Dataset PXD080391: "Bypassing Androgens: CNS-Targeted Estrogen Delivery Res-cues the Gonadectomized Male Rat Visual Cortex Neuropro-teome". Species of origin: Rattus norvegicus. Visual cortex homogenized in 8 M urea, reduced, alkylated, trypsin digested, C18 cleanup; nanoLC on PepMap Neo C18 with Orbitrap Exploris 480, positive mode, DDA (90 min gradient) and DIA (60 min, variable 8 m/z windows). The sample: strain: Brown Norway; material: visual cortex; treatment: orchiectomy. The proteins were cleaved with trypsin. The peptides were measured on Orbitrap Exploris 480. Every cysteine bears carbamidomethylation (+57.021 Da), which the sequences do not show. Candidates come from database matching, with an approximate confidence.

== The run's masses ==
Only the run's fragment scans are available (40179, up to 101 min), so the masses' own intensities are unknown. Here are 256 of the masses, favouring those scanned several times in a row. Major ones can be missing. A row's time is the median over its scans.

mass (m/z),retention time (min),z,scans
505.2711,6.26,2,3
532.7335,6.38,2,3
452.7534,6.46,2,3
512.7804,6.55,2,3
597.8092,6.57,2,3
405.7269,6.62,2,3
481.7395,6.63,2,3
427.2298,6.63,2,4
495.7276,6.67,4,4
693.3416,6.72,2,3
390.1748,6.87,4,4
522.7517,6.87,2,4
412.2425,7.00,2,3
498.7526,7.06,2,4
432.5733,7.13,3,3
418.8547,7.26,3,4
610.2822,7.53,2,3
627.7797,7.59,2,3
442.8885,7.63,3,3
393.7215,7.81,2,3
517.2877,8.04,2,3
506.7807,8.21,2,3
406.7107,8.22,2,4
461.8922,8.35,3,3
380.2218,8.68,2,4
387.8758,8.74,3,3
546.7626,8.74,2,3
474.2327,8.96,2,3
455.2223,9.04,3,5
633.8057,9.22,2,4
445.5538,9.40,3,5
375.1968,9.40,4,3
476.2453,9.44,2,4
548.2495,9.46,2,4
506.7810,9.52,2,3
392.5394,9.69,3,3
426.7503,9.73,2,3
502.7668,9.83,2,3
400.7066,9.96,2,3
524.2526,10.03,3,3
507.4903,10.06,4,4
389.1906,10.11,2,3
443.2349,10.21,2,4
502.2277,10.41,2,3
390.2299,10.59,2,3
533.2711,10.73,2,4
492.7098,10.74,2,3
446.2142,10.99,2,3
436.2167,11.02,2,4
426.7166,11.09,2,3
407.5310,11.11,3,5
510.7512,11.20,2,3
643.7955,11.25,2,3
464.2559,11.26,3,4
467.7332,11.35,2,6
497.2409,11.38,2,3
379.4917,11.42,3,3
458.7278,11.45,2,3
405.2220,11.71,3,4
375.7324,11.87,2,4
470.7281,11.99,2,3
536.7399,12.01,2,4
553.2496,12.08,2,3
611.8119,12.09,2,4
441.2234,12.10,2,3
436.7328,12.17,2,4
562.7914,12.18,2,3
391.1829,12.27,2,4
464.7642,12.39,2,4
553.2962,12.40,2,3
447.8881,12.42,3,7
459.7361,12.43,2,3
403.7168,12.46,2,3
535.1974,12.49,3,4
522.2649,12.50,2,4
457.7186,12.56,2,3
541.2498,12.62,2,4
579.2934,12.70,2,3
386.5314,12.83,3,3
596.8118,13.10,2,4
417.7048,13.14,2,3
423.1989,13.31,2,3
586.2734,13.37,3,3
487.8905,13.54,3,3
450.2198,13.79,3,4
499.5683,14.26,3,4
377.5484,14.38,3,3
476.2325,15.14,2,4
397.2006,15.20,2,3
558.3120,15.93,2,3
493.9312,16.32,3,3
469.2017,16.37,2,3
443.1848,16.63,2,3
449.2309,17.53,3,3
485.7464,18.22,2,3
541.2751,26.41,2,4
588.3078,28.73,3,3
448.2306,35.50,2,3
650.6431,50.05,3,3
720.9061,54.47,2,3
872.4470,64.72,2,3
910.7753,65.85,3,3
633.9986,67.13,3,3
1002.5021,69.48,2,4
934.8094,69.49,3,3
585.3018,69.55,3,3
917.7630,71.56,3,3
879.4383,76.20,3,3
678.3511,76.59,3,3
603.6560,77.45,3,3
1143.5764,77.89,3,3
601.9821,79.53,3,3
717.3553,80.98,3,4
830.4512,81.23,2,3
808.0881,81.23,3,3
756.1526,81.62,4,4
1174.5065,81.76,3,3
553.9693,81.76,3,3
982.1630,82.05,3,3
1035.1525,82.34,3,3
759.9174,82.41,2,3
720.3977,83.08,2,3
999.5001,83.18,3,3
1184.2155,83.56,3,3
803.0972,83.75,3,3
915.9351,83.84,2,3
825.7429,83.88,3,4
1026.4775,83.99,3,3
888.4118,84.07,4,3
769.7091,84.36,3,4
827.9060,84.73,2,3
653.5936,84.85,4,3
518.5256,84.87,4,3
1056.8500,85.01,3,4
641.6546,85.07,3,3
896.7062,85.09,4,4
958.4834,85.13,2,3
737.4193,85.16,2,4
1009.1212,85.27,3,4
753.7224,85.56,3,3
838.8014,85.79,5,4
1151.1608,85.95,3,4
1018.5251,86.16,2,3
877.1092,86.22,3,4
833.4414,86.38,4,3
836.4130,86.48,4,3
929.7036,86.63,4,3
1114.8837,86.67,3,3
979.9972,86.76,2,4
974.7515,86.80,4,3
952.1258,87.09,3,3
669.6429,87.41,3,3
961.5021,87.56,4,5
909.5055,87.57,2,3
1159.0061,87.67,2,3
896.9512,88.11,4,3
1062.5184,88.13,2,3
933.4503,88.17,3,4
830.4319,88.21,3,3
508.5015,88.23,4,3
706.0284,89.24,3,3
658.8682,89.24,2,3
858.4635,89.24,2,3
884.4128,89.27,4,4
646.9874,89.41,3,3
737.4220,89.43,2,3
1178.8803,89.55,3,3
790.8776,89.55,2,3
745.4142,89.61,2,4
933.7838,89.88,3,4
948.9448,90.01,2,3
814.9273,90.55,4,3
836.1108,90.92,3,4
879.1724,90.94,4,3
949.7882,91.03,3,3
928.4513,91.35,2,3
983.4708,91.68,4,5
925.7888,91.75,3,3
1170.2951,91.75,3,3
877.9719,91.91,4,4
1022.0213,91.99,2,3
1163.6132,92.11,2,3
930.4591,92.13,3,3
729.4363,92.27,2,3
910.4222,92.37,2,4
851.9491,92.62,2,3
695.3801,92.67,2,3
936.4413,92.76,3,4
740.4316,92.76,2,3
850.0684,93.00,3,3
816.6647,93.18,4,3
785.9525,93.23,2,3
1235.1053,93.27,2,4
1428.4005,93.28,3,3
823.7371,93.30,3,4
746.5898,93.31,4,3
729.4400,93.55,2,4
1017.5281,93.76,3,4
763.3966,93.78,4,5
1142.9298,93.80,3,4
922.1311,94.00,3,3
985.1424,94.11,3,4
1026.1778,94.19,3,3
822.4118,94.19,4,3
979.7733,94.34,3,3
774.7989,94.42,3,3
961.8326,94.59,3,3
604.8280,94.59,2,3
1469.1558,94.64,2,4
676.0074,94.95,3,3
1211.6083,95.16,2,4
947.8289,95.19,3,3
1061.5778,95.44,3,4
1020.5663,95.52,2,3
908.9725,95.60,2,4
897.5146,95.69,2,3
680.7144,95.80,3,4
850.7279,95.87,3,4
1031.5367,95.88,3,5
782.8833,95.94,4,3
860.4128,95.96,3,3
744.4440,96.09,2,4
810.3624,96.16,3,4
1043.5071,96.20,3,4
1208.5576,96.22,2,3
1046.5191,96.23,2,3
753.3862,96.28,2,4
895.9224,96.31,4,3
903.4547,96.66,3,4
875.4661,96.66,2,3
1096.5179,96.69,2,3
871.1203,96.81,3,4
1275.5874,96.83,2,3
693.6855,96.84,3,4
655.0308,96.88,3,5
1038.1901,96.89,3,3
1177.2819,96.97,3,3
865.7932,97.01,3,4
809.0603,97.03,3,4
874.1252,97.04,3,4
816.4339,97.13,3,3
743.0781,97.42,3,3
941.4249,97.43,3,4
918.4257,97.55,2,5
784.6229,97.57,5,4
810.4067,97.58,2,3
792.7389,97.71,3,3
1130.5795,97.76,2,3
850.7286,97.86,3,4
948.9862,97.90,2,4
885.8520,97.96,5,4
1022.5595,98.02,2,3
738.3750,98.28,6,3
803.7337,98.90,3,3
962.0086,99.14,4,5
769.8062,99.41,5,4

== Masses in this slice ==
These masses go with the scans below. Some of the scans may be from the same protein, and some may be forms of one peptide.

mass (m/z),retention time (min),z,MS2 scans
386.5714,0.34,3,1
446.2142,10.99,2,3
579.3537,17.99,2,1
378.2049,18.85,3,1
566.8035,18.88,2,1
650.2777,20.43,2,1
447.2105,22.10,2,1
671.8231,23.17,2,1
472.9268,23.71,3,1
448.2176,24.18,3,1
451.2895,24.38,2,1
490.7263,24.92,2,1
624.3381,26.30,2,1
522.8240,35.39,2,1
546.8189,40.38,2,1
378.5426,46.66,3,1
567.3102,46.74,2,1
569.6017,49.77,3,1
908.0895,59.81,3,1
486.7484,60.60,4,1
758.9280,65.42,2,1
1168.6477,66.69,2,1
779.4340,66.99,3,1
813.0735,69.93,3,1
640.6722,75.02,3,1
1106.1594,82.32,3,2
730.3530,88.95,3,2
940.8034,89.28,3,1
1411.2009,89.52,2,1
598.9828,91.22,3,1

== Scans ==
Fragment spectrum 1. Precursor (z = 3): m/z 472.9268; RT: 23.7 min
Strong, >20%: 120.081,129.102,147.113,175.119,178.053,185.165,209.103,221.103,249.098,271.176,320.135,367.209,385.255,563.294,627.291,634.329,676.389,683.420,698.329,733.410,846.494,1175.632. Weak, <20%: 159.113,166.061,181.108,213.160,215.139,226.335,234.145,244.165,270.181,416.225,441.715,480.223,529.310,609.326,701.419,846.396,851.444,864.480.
Marked peaks:
mz,ion
147.113,y1
234.145,y2
609.326,y5
209.103,b2
129.102,y1-H2O
181.108,a2
120.081,imm(F)
Potential peptides: {"AHKLDNKDLFSK selected as M+1": 0.35, "KSSCLQISLQPR": 0.35}
Apparently also in the isolation window: VIGPGHPIR [z=2] - y1 175.119, b2 213.160, b3 270.181, y3 385.255, y6 676.389, y7 733.410, y8 846.494

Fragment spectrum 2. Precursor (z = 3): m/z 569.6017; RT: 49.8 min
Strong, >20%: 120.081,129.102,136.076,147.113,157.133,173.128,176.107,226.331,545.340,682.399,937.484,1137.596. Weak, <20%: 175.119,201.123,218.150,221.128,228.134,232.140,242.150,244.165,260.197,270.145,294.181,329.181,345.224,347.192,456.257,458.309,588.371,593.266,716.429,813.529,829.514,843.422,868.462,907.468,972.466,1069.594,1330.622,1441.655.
Marked peaks:
mz,ion
147.113,y1
260.197,y2
843.422,y6
972.466,y7
1330.622,y10
129.102,y1-H2O
1441.655,y11-NH3
221.128,a2
120.081,imm(F)
136.076,imm(Y)
Potential peptides: {"FTQDDKEYQEYLK": 0.90}

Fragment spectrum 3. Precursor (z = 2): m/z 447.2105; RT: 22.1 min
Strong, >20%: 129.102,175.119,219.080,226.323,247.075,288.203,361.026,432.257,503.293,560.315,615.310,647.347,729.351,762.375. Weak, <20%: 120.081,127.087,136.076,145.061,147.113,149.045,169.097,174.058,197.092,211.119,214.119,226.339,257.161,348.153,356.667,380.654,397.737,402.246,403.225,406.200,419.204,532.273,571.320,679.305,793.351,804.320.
Marked peaks:
mz,ion
175.119,y1
288.203,y2
432.257,y4
503.293,y5
560.315,y6
647.347,y7
762.375,y8
247.075,b2
219.080,a2
145.061,int SG
Potential peptides: {"MDSGAGSIR": 0.99}

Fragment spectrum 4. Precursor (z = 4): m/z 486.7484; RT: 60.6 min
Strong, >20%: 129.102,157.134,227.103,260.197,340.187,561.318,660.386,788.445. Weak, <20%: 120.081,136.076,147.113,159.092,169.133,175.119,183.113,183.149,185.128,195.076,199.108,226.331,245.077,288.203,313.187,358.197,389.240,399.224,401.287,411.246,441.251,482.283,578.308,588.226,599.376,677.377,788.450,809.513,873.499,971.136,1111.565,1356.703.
Marked peaks:
mz,ion
175.119,y1
288.203,y2
788.450,y6
1356.703,y11
1111.565,y9-NH3
159.092,imm(W)
Potential peptides: {"ASDWKLDQPDWTGRLR": 0.90}

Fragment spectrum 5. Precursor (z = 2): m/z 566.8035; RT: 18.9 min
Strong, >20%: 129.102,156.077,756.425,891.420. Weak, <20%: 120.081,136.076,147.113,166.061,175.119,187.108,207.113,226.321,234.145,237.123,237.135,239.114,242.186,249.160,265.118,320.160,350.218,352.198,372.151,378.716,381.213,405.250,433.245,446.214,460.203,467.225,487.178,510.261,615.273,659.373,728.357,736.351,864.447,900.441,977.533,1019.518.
Marked peaks:
mz,ion
156.077,y1
372.151,y3
487.178,y4
615.273,y5
728.357,y6
891.420,y7
446.214,y7++
1019.518,y8
510.261,y8++
242.186,b2
405.250,b3
977.533,b8
460.203,int KN[Deamidated]SE
136.076,imm(Y)
Potential peptides: {"IKYLKN[Deamidated]SEH": 0.99}

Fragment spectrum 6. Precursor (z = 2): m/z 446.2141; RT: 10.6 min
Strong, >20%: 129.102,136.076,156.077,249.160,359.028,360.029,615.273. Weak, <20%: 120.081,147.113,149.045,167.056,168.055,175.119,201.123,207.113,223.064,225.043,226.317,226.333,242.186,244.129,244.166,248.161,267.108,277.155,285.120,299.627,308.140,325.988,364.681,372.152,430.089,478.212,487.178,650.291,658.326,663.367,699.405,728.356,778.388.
Relative to scan 5, the neutral mass is about 241.18 Da lighter. Recurring here: that scan's y1, y3, y4, y5 and y6.
Marked peaks:
mz,ion
156.077,y1
285.120,y2
372.152,y3
487.178,y4
615.273,y5
308.140,y5++
728.356,y6
364.681,y6++
277.155,b2
267.108,y2-H2O
299.627,y5-NH3++
249.160,a2
242.186,int LK
244.129,int KN[Deamidated]
136.076,imm(Y)
Potential peptides: {"YLKN[Deamidated]SEH": 0.99}

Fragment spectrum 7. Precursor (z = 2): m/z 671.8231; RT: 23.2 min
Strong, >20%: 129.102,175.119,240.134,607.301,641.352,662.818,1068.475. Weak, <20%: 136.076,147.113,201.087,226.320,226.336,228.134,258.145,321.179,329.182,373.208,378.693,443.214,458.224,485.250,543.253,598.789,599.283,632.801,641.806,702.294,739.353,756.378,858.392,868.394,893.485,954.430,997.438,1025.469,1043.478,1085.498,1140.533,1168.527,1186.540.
Marked peaks:
mz,ion
175.119,y1
485.250,y3
641.352,y4
756.378,y5
378.693,y5++
443.214,y6++
1085.498,y8
543.253,y8++
607.301,y9++
258.145,b2
329.182,b3
458.224,b4
702.294,b6
858.392,b7
1168.527,b9
739.353,y5-NH3
868.394,y6-NH3
997.438,y7-NH3
1068.475,y8-NH3
598.789,y9-NH3++
240.134,b2-H2O
1140.533,a9
662.818,precursor-H2O++
201.087,int AE
136.076,imm(Y)
Potential peptides: {"EKAEEDRYFR": 0.99}

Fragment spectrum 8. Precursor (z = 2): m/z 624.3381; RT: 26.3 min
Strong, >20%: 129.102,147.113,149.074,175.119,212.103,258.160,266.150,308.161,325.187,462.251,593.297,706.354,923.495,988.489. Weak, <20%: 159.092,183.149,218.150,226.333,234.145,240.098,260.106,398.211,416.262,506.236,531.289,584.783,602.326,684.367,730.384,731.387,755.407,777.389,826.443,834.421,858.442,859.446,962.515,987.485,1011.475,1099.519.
Marked peaks:
mz,ion
147.113,y1
234.145,y2
834.421,y7
962.515,y8
129.102,y1-H2O
258.160,a2
159.092,imm(W)
Potential peptides: {"WVKQETEISK": 0.90}
Apparently also in the isolation window: MQEQQADLQR [z=2] - y1 175.119, b2 260.106, y3 416.262, y4 531.289, y5 602.326, y6 730.384, y7 858.442, y8 987.485

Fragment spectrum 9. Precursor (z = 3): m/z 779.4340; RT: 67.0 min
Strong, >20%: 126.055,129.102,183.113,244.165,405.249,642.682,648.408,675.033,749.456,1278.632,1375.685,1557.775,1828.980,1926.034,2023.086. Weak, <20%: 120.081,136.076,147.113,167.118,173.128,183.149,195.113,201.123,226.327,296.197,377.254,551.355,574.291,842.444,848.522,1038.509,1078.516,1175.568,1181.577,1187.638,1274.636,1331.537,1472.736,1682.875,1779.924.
Marked peaks:
mz,ion
147.113,y1
244.165,y2
551.355,y5
648.408,y6
749.456,y7
848.522,y8
1187.638,y11
1828.980,y18
1926.034,y19
2023.086,y20
675.033,y20+++
201.123,b2
129.102,y1-H2O
183.113,b2-H2O
296.197,b3-H2O
173.128,a2
167.118,int PP-CO
195.113,int PP
405.249,int IPPP
Potential peptides: {"VTIPPPSSSVAISN[Deamidated]HVTPPPIPK": 0.95}

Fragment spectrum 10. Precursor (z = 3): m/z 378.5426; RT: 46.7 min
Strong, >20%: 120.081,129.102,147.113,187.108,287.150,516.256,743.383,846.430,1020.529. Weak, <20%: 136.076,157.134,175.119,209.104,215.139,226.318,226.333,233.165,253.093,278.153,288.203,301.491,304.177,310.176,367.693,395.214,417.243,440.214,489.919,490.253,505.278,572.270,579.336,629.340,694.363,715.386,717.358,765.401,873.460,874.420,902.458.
Marked peaks:
mz,ion
147.113,y1
278.153,y2
505.278,y4
717.358,y6
873.460,y7
1020.529,y8
629.340,b5
129.102,y1-H2O
233.165,a2
304.177,int FR
440.214,int PDLN
516.256,int FRPD
120.081,imm(F)
Potential peptides: {"LFRPDLNMK": 0.98}

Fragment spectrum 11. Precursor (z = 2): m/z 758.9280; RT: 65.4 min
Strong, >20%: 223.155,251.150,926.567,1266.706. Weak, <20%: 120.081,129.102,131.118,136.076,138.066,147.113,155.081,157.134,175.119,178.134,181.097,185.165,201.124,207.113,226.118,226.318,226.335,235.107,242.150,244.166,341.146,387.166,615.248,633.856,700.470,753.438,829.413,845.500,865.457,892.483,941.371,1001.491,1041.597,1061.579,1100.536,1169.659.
Marked peaks:
mz,ion
175.119,y1
700.470,y6
926.567,y8
1041.597,y9
1169.659,y11
1266.706,y12
633.856,y12++
251.150,b2
223.155,a2
155.081,int PG
201.124,int LS
226.118,int PGA
341.146,int PGAD
Potential peptides: {"HLPGADPELVLLSR": 0.90}

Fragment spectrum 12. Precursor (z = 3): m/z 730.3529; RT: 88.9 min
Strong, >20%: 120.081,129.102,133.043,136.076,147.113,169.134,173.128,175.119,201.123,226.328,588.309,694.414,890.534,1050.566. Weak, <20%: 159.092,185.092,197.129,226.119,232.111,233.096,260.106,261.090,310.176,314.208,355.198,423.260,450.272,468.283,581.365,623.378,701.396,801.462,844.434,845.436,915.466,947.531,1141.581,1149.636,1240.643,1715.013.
Marked peaks:
mz,ion
147.113,y1
310.176,y2
423.260,y3
623.378,y5
694.414,y6
890.534,y8
1050.566,y9
1149.636,y10
261.090,b2
129.102,y1-H2O
233.096,a2
169.134,int PV-CO
173.128,int SI-CO
197.129,int PV
201.123,int SI
232.111,int CV-CO
260.106,int CV
314.208,int SIL
355.198,int PVAS
468.283,int PVASI
581.365,int PVASIL
120.081,imm(F)
133.043,imm(C(cam))
136.076,imm(Y)
Potential peptides: {"EMFGSGTACVVCPVASILYK": 0.90}

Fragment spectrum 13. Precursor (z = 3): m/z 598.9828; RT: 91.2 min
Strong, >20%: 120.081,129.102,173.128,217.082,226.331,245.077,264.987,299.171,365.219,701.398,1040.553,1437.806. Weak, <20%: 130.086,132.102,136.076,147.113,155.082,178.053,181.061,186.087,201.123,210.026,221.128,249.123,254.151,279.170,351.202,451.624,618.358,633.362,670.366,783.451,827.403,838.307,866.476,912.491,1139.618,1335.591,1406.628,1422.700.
Marked peaks:
mz,ion
147.113,y1
670.366,y5
783.451,y6
912.491,y7
1040.553,y8
1139.618,y9
245.077,b2
129.102,y1-H2O
130.086,y1-NH3
217.082,a2
299.171,int INA
120.081,imm(F)
136.076,imm(Y)
Potential peptides: {"DEINALVQELGFYRK": 0.99}

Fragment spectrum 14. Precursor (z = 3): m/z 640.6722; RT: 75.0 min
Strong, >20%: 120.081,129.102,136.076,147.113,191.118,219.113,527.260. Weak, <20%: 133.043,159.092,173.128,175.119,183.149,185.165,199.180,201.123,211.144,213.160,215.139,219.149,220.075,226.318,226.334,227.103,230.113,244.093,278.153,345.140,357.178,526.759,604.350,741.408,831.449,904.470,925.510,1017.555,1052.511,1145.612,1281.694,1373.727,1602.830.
Marked peaks:
mz,ion
147.113,y1
278.153,y2
604.350,y5
741.408,y6
904.470,y7
1017.555,y8
1145.612,y9
1373.727,y11
1602.830,y13
219.113,b2
129.102,y1-H2O
191.118,a2
173.128,int VT-CO
185.165,int LV-CO
201.123,int VT
213.160,int LV
230.113,int TQ
244.093,int QD
345.140,int TQD
357.178,int QDI
120.081,imm(F)
136.076,imm(Y)
Potential peptides: {"AFVTQDIQLYHNLVMK": 0.99}

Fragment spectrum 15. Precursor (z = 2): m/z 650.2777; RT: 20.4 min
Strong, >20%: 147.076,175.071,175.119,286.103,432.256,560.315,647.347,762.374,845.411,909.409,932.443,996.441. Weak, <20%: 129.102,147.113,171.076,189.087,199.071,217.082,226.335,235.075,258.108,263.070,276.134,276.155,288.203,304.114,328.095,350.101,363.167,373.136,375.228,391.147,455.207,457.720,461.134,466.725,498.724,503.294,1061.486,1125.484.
Relative to scan 3, this peptide measures about 406.13 Da heavier. The peaks in common include scan 3's y1, y2, y4, y5, y6, y7 and y8.
Marked peaks:
mz,ion
175.119,y1
288.203,y2
432.256,y4
503.294,y5
560.315,y6
647.347,y7
762.374,y8
909.409,y9
455.207,y9++
996.441,y10
498.724,y10++
1125.484,y11
175.071,b2
304.114,b3
391.147,b4
845.411,y9-CH4SO
932.443,y10-CH4SO
466.725,y10-CH4SO++
1061.486,y11-CH4SO
286.103,b3-H2O
373.136,b4-H2O
147.076,a2
189.087,int SE-CO
199.071,int SE-H2O
217.082,int SE
235.075,int SM[Oxidation]
263.070,int M[Oxidation]D
350.101,int SM[Oxidation]D
Potential peptides: {"SSESM[Oxidation]DSGAGSIR": 0.99}

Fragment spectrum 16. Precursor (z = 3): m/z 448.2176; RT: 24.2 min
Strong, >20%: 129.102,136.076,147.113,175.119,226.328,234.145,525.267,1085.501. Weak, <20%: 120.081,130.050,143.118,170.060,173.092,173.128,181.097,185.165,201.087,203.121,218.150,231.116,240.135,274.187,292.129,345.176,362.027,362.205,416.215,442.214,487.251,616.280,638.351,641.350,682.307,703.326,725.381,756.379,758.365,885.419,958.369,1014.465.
The same neutral mass as scan 7, in a different charge state. The peaks in common include scan 7's y1, y4, y5 and y8.
Marked peaks:
mz,ion
175.119,y1
641.350,y4
756.379,y5
885.419,y6
1014.465,y7
1085.501,y8
240.135,b2-H2O
442.214,precursor-H2O+++
120.081,imm(F)
136.076,imm(Y)
Potential peptides: {"EKAEEDRYFR": 0.99}

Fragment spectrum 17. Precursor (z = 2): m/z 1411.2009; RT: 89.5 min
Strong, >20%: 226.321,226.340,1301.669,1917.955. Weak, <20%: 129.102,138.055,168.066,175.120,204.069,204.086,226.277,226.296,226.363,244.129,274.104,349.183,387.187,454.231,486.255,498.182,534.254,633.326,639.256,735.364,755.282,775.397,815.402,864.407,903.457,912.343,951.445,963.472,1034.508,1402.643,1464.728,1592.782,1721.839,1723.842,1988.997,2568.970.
Marked peaks:
mz,ion
175.120,y1
349.183,y3
735.364,y7
864.407,y8
963.472,y9
1034.508,y10
1301.669,y13
1464.728,y14
1592.782,y15
1721.839,y16
1917.955,y18
1988.997,y19
244.129,b3
486.255,b5
633.326,b6
903.457,b9
815.402,b8-NH3
274.104,int SGE
387.187,int SGEL
454.231,int PVEQ
Potential peptides: {"VSGELFAQAPVEQYPGIAVETVADSSR selected as M+1": 0.98}

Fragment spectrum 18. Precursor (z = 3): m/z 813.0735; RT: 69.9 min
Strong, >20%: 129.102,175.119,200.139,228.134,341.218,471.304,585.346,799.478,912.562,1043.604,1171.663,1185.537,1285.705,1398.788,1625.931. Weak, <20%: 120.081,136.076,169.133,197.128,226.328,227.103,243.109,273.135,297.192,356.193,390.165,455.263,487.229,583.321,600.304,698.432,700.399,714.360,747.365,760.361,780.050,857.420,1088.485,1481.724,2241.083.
Marked peaks:
mz,ion
747.365,y7
1088.485,y10
1185.537,y11
1481.724,y14
2241.083,y20
780.050,y21+++
197.128,b2
169.133,a2
136.076,imm(Y)
Potential peptides: {"VPPEYLWAPAKPPEDASDRADL": 0.60}

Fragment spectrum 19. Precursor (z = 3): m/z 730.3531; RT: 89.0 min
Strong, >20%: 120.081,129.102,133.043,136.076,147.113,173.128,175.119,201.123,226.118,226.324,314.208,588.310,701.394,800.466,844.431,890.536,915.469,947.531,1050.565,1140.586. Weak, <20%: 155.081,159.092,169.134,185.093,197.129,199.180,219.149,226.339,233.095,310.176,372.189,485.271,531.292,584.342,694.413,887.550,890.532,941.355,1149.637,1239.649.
The same precursor as scan 12 and at about the same time. The peaks in common include that scan's y1, y2, y6, y8, y9 and y10.
Marked peaks:
mz,ion
147.113,y1
310.176,y2
694.413,y6
890.536,y8
1050.565,y9
1149.637,y10
941.355,b9
129.102,y1-H2O
233.095,a2
314.208,int SIL
120.081,imm(F)
133.043,imm(C(cam))
136.076,imm(Y)
Potential peptides: {"EMFGSGTACVVCPVASILYK": 0.90}

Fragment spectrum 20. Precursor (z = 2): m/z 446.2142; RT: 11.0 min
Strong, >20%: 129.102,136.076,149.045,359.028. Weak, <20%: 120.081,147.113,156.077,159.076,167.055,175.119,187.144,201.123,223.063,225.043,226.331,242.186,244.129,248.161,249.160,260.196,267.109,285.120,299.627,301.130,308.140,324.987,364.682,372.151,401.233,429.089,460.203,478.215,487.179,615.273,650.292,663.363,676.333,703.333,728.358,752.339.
Same precursor as scan 6 and at about the same time. Recurring here: that scan's y1, y2, y3, y4, y5, y5++, y6 and y6++.
Marked peaks:
mz,ion
156.077,y1
285.120,y2
372.151,y3
487.179,y4
615.273,y5
308.140,y5++
728.358,y6
364.682,y6++
267.109,y2-H2O
299.627,y5-NH3++
249.160,a2
460.203,int KN[Deamidated]SE
136.076,imm(Y)
Potential peptides: {"YLKN[Deamidated]SEH": 0.99}

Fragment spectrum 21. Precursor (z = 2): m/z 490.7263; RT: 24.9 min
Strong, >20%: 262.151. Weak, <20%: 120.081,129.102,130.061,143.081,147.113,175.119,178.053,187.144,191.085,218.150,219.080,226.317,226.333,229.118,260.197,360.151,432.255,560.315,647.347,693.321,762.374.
Compared with scan 3, the neutral mass is about 87.03 Da heavier. Recurring here: that scan's y1, y4, y6, y7 and y8.
Marked peaks:
mz,ion
175.119,y1
432.255,y4
560.315,y6
647.347,y7
762.374,y8
219.080,b2
191.085,a2
Potential peptides: {"SMDSGAGSIR": 0.99}

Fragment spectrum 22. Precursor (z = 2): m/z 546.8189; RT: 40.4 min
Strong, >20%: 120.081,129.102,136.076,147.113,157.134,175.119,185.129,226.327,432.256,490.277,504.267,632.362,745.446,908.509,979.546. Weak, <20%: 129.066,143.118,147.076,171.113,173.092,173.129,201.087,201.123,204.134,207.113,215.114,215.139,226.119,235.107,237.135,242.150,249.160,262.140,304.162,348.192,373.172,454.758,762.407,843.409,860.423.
Marked peaks:
mz,ion
147.113,y1
262.140,y2
504.267,y4
632.362,y5
745.446,y6
908.509,y7
454.758,y7++
979.546,y8
490.277,y8++
185.129,b2
348.192,b3
129.102,y1-H2O
373.172,y3-H2O
157.134,a2
207.113,int AY-CO
235.107,int AY
136.076,imm(Y)
Potential peptides: {"IAYIKLEDK": 0.99}

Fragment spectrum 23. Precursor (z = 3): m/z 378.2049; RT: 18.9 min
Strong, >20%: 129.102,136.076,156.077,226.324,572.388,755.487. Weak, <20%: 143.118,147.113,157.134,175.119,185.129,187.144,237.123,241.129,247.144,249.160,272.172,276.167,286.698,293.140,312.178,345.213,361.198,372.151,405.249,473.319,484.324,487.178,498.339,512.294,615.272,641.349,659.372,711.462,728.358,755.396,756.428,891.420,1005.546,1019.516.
The same neutral mass as scan 5, in a different charge state and at about the same time. Shared peaks include scan 5's b3, y1, y3, y4, y5, y6, y7 and y8.
Marked peaks:
mz,ion
156.077,y1
372.151,y3
487.178,y4
615.272,y5
728.358,y6
891.420,y7
1019.516,y8
405.249,b3
136.076,imm(Y)
Potential peptides: {"IKYLKN[Deamidated]SEH": 0.99}

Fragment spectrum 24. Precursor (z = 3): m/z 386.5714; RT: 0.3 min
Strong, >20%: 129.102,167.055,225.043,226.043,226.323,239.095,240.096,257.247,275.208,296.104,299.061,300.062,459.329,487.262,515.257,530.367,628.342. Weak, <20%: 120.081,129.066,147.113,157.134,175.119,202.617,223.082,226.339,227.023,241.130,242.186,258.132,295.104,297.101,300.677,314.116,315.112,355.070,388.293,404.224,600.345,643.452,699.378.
Marked peaks:
mz,ion
147.113,y1
275.208,y2
388.293,y3
459.329,y4
530.367,y5
643.452,y6
515.257,b4
258.132,b4++
628.342,b5
699.378,b6
129.102,y1-H2O
241.130,b2-NH3
487.262,a4
600.345,a5
Potential peptides: {"TREQLAALKK": 0.99}

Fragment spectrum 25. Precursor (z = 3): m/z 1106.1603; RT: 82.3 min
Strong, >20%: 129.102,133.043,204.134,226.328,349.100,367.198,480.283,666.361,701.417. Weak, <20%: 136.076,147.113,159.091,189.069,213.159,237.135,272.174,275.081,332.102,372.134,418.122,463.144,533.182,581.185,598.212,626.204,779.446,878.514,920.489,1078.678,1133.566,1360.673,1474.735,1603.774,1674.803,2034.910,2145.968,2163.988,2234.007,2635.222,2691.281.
Marked peaks:
mz,ion
147.113,y1
204.134,y2
367.198,y3
480.283,y4
666.361,y5
779.446,y6
878.514,y7
1360.673,y11
1474.735,y12
1603.774,y13
1674.803,y14
2034.910,y17
2234.007,y19
2691.281,y24
189.069,b2
349.100,b3
463.144,b4
626.204,b5
129.102,y1-H2O
2145.968,y18-NH3
598.212,a5
213.159,int VL
275.081,int CN
332.102,int GCN
133.043,imm(C(cam))
136.076,imm(Y)
159.091,imm(W)
Potential peptides: {"MGCNYGSSLLAQCEAAENGCHQVLWLYGK": 0.99}

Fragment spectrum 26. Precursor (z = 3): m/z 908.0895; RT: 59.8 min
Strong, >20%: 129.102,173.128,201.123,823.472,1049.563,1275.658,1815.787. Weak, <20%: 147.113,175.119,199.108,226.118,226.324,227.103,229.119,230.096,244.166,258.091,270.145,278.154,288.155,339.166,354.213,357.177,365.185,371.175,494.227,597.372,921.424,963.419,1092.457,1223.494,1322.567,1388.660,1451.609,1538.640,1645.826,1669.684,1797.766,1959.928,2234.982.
Marked peaks:
mz,ion
147.113,y1
244.166,y2
597.372,y5
823.472,y7
1049.563,y9
1275.658,y11
1645.826,y14
1959.928,y17
2234.982,y19
201.123,b2
288.155,b3
129.102,y1-H2O
270.145,b3-H2O
357.177,b4-H2O
173.128,a2
199.108,int PE-CO
226.118,int PQ
227.103,int PE
230.096,int PC-CO
258.091,int PC
354.213,int PQK
371.175,int PCL
Potential peptides: {"SLSSLCDGPCPCLPEPEPEPQKPK": 0.90}

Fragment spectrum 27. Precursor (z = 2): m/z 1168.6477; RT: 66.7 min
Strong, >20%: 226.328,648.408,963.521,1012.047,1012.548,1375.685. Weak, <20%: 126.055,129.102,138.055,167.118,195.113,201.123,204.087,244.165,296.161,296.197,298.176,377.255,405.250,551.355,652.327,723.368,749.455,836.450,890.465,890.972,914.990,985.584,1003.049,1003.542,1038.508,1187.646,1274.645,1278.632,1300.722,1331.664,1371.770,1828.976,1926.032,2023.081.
The same neutral mass as scan 9, in a different charge state and at about the same time. The peaks in common include scan 9's y2, y5, y6, y7, y11, y18, y19 and y20.
Marked peaks:
mz,ion
244.165,y2
551.355,y5
648.408,y6
749.455,y7
985.584,y9
1187.646,y11
1300.722,y12
1371.770,y13
1828.976,y18
914.990,y18++
1926.032,y19
963.521,y19++
2023.081,y20
1012.047,y20++
201.123,b2
129.102,y1-H2O
1003.049,y20-H2O++
1003.542,y20-NH3++
296.197,b3-H2O
167.118,int PP-CO
195.113,int PP
296.161,int TPP
298.176,int VTP
405.250,int IPPP
1012.548,y20++ isotope
Potential peptides: {"VTIPPPSSSVAISN[Deamidated]HVTPPPIPK": 0.98}

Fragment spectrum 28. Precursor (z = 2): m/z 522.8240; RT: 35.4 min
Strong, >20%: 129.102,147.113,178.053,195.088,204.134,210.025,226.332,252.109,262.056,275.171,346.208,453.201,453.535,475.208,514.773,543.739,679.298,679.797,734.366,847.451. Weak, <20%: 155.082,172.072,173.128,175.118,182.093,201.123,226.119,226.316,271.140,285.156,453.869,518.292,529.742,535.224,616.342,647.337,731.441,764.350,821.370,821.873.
Marked peaks:
mz,ion
147.113,y1
731.441,y7
201.123,b2
129.102,y1-H2O
173.128,a2
Potential peptides: {"LSIGNITAKK": 0.90}
Apparently also in the isolation window: HGGPADEERHVGDLGNVAAGK [z=4] - b2 195.088, y2 204.134, b3 252.109, y3 275.171, y4 346.208, b6 535.224, y7 616.342

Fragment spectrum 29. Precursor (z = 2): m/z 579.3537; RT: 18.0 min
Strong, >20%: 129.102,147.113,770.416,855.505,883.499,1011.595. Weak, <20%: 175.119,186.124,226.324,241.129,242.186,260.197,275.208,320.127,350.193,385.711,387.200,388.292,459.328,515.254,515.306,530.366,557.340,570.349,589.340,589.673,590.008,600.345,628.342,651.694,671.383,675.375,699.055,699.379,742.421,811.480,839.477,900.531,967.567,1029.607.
The same neutral mass as scan 24, at another charge, but 18 min later. Recurring here: scan 24's b4, b5, b6, y1, y2, y3, y4 and y5.
Marked peaks:
mz,ion
147.113,y1
275.208,y2
388.292,y3
459.328,y4
530.366,y5
387.200,b3
515.254,b4
628.342,b5
699.379,b6
350.193,b6++
770.416,b7
385.711,b7++
883.499,b8
1011.595,b9
129.102,y1-H2O
241.129,b2-NH3
600.345,a5
671.383,a6
742.421,a7
855.505,a8
570.349,precursor-H2O++
242.186,int LK
Potential peptides: {"TREQLAALKK": 0.99}

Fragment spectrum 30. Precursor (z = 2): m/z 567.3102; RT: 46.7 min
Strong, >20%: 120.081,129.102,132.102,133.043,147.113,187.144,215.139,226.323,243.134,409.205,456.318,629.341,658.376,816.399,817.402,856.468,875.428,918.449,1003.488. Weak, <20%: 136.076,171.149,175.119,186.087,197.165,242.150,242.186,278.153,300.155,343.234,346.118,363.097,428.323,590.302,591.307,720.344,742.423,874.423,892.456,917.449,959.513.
The same neutral mass as scan 10, at another charge and at about the same time. The peaks in common include scan 10's b5, y1 and y2.
Marked peaks:
mz,ion
147.113,y1
278.153,y2
629.341,b5
742.423,b6
856.468,b7
129.102,y1-H2O
120.081,imm(F)
Potential peptides: {"LFRPDLNMK": 0.99}
Apparently also in the isolation window: KITISDCGQL [z=2] - y1 132.102, b2 242.186, b3 343.234, b4 456.318, b6 658.376, b8 875.428, b9 1003.488

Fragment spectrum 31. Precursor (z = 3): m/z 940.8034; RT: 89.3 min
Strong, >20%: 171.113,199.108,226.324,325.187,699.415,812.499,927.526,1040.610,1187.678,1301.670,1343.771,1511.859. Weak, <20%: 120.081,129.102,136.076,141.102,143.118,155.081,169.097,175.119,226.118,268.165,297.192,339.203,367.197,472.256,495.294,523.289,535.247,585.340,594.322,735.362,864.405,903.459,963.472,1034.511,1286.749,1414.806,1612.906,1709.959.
Marked peaks:
mz,ion
175.119,y1
535.247,y5
735.362,y7
864.405,y8
963.472,y9
1034.511,y10
1301.670,y13
903.459,b9
169.097,b2-H2O
226.118,b3-H2O
339.203,int PGIA
120.081,imm(F)
136.076,imm(Y)
Potential peptides: {"VSGELFAQAPVEQYPGIAVETVADSSR": 0.90}
Apparently also in the isolation window: VAPTPAGVFIDIPISNIR [z=2] - b2 171.113, b3 268.165, b7 594.322, y6 699.415, y7 812.499, y8 927.526, y9 1040.610, y10 1187.678, y11 1286.749, y12 1343.771, y13 1414.806, y14 1511.859, y15 1612.906, y16 1709.959

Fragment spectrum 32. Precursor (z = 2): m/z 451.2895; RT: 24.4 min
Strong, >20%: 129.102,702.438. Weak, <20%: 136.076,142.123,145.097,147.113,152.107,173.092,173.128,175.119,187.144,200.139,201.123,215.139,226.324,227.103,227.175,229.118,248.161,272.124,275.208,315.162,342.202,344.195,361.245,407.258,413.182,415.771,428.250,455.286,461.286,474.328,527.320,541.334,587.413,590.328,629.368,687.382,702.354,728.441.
Marked peaks:
mz,ion
147.113,y1
248.161,y2
361.245,y3
474.328,y4
587.413,y5
702.438,y6
415.771,y7++
200.139,b2
428.250,b4
541.334,b5
129.102,y1-H2O
407.258,y7-NH3++
342.202,int DLI
455.286,int DLII
Potential peptides: {"AKDLIITK": 0.99}

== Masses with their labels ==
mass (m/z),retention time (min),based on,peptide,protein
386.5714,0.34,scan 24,TREQLAALKK,Atp5if1
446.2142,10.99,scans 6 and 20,YLKN[Deamidated]SEH,Atp5if1
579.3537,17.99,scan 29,TREQLAALKK,Atp5if1
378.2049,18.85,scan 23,IKYLKN[Deamidated]SEH,Atp5if1
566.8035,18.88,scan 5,IKYLKN[Deamidated]SEH,Atp5if1
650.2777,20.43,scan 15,SSESM[Oxidation]DSGAGSIR,Atp5if1
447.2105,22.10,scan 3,MDSGAGSIR,Atp5if1
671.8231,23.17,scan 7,EKAEEDRYFR,Atp5if1
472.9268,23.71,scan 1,AHKLDNKDLFSK selected as M+1 (only a guess),"Cpne6, if the peptide is right"
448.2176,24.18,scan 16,EKAEEDRYFR,Atp5if1
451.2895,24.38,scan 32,AKDLIITK,Bcat1
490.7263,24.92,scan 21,SMDSGAGSIR,Atp5if1
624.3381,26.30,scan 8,WVKQETEISK,Necap1
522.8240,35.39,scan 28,LSIGNITAKK,Necap1
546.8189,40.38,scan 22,IAYIKLEDK,Necap1
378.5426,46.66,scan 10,LFRPDLNMK,Bcat1
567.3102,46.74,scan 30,LFRPDLNMK,Bcat1
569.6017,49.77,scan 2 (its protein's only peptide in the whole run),FTQDDKEYQEYLK,Ramac (rests on one peptide)
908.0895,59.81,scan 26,SLSSLCDGPCPCLPEPEPEPQKPK,Spock1
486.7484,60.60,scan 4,ASDWKLDQPDWTGRLR,Necap1
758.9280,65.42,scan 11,HLPGADPELVLLSR,Selenom
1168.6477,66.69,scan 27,VTIPPPSSSVAISN[Deamidated]HVTPPPIPK,Necap1
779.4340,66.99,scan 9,VTIPPPSSSVAISN[Deamidated]HVTPPPIPK,Necap1
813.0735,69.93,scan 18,VPPEYLWAPAKPPEDASDRADL (uncertain),"Selenom, if the peptide is right"
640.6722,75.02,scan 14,AFVTQDIQLYHNLVMK,Selenom
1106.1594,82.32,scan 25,MGCNYGSSLLAQCEAAENGCHQVLWLYGK,Bcat1
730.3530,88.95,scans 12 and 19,EMFGSGTACVVCPVASILYK,Bcat1
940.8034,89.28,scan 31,VSGELFAQAPVEQYPGIAVETVADSSR,Necap1
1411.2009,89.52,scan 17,VSGELFAQAPVEQYPGIAVETVADSSR selected as M+1,Necap1
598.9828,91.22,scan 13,DEINALVQELGFYRK,Selenom

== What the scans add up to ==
- Scans 3, 5, 6, 7, 15, 16, 20, 21, 23, 24 and 29: 7 peptides of ATPase inhibitor, mitochondrial (Atp5if1, Q03344). These scans cover residues 29-41, 51-60, 63-72 and 99-107 of its 107 residues.
- Scans 4, 8, 9, 17, 22, 27, 28 and 31: 6 peptides of Adaptin ear-binding coat-associated protein 1 (Necap1, P69682). These scans cover residues 33-48, 55-90, 129-138, 161-170 and 195-217 of its 277 residues.
- Scans 10, 12, 19, 25, 30 and 32: 4 peptides of Branched-chain-amino-acid aminotransferase, cytosolic (Bcat1, P54690). These scans cover residues 52-59, 135-143, 248-276 and 352-371 of its 411 residues.
- Scans 11, 13 and 14: 3 peptides of Selenoprotein M (Selenom, A0A0G2JZZ4). These scans cover residues 57-86 and 102-116 of its 144 residues. Scan 18 may belong here too.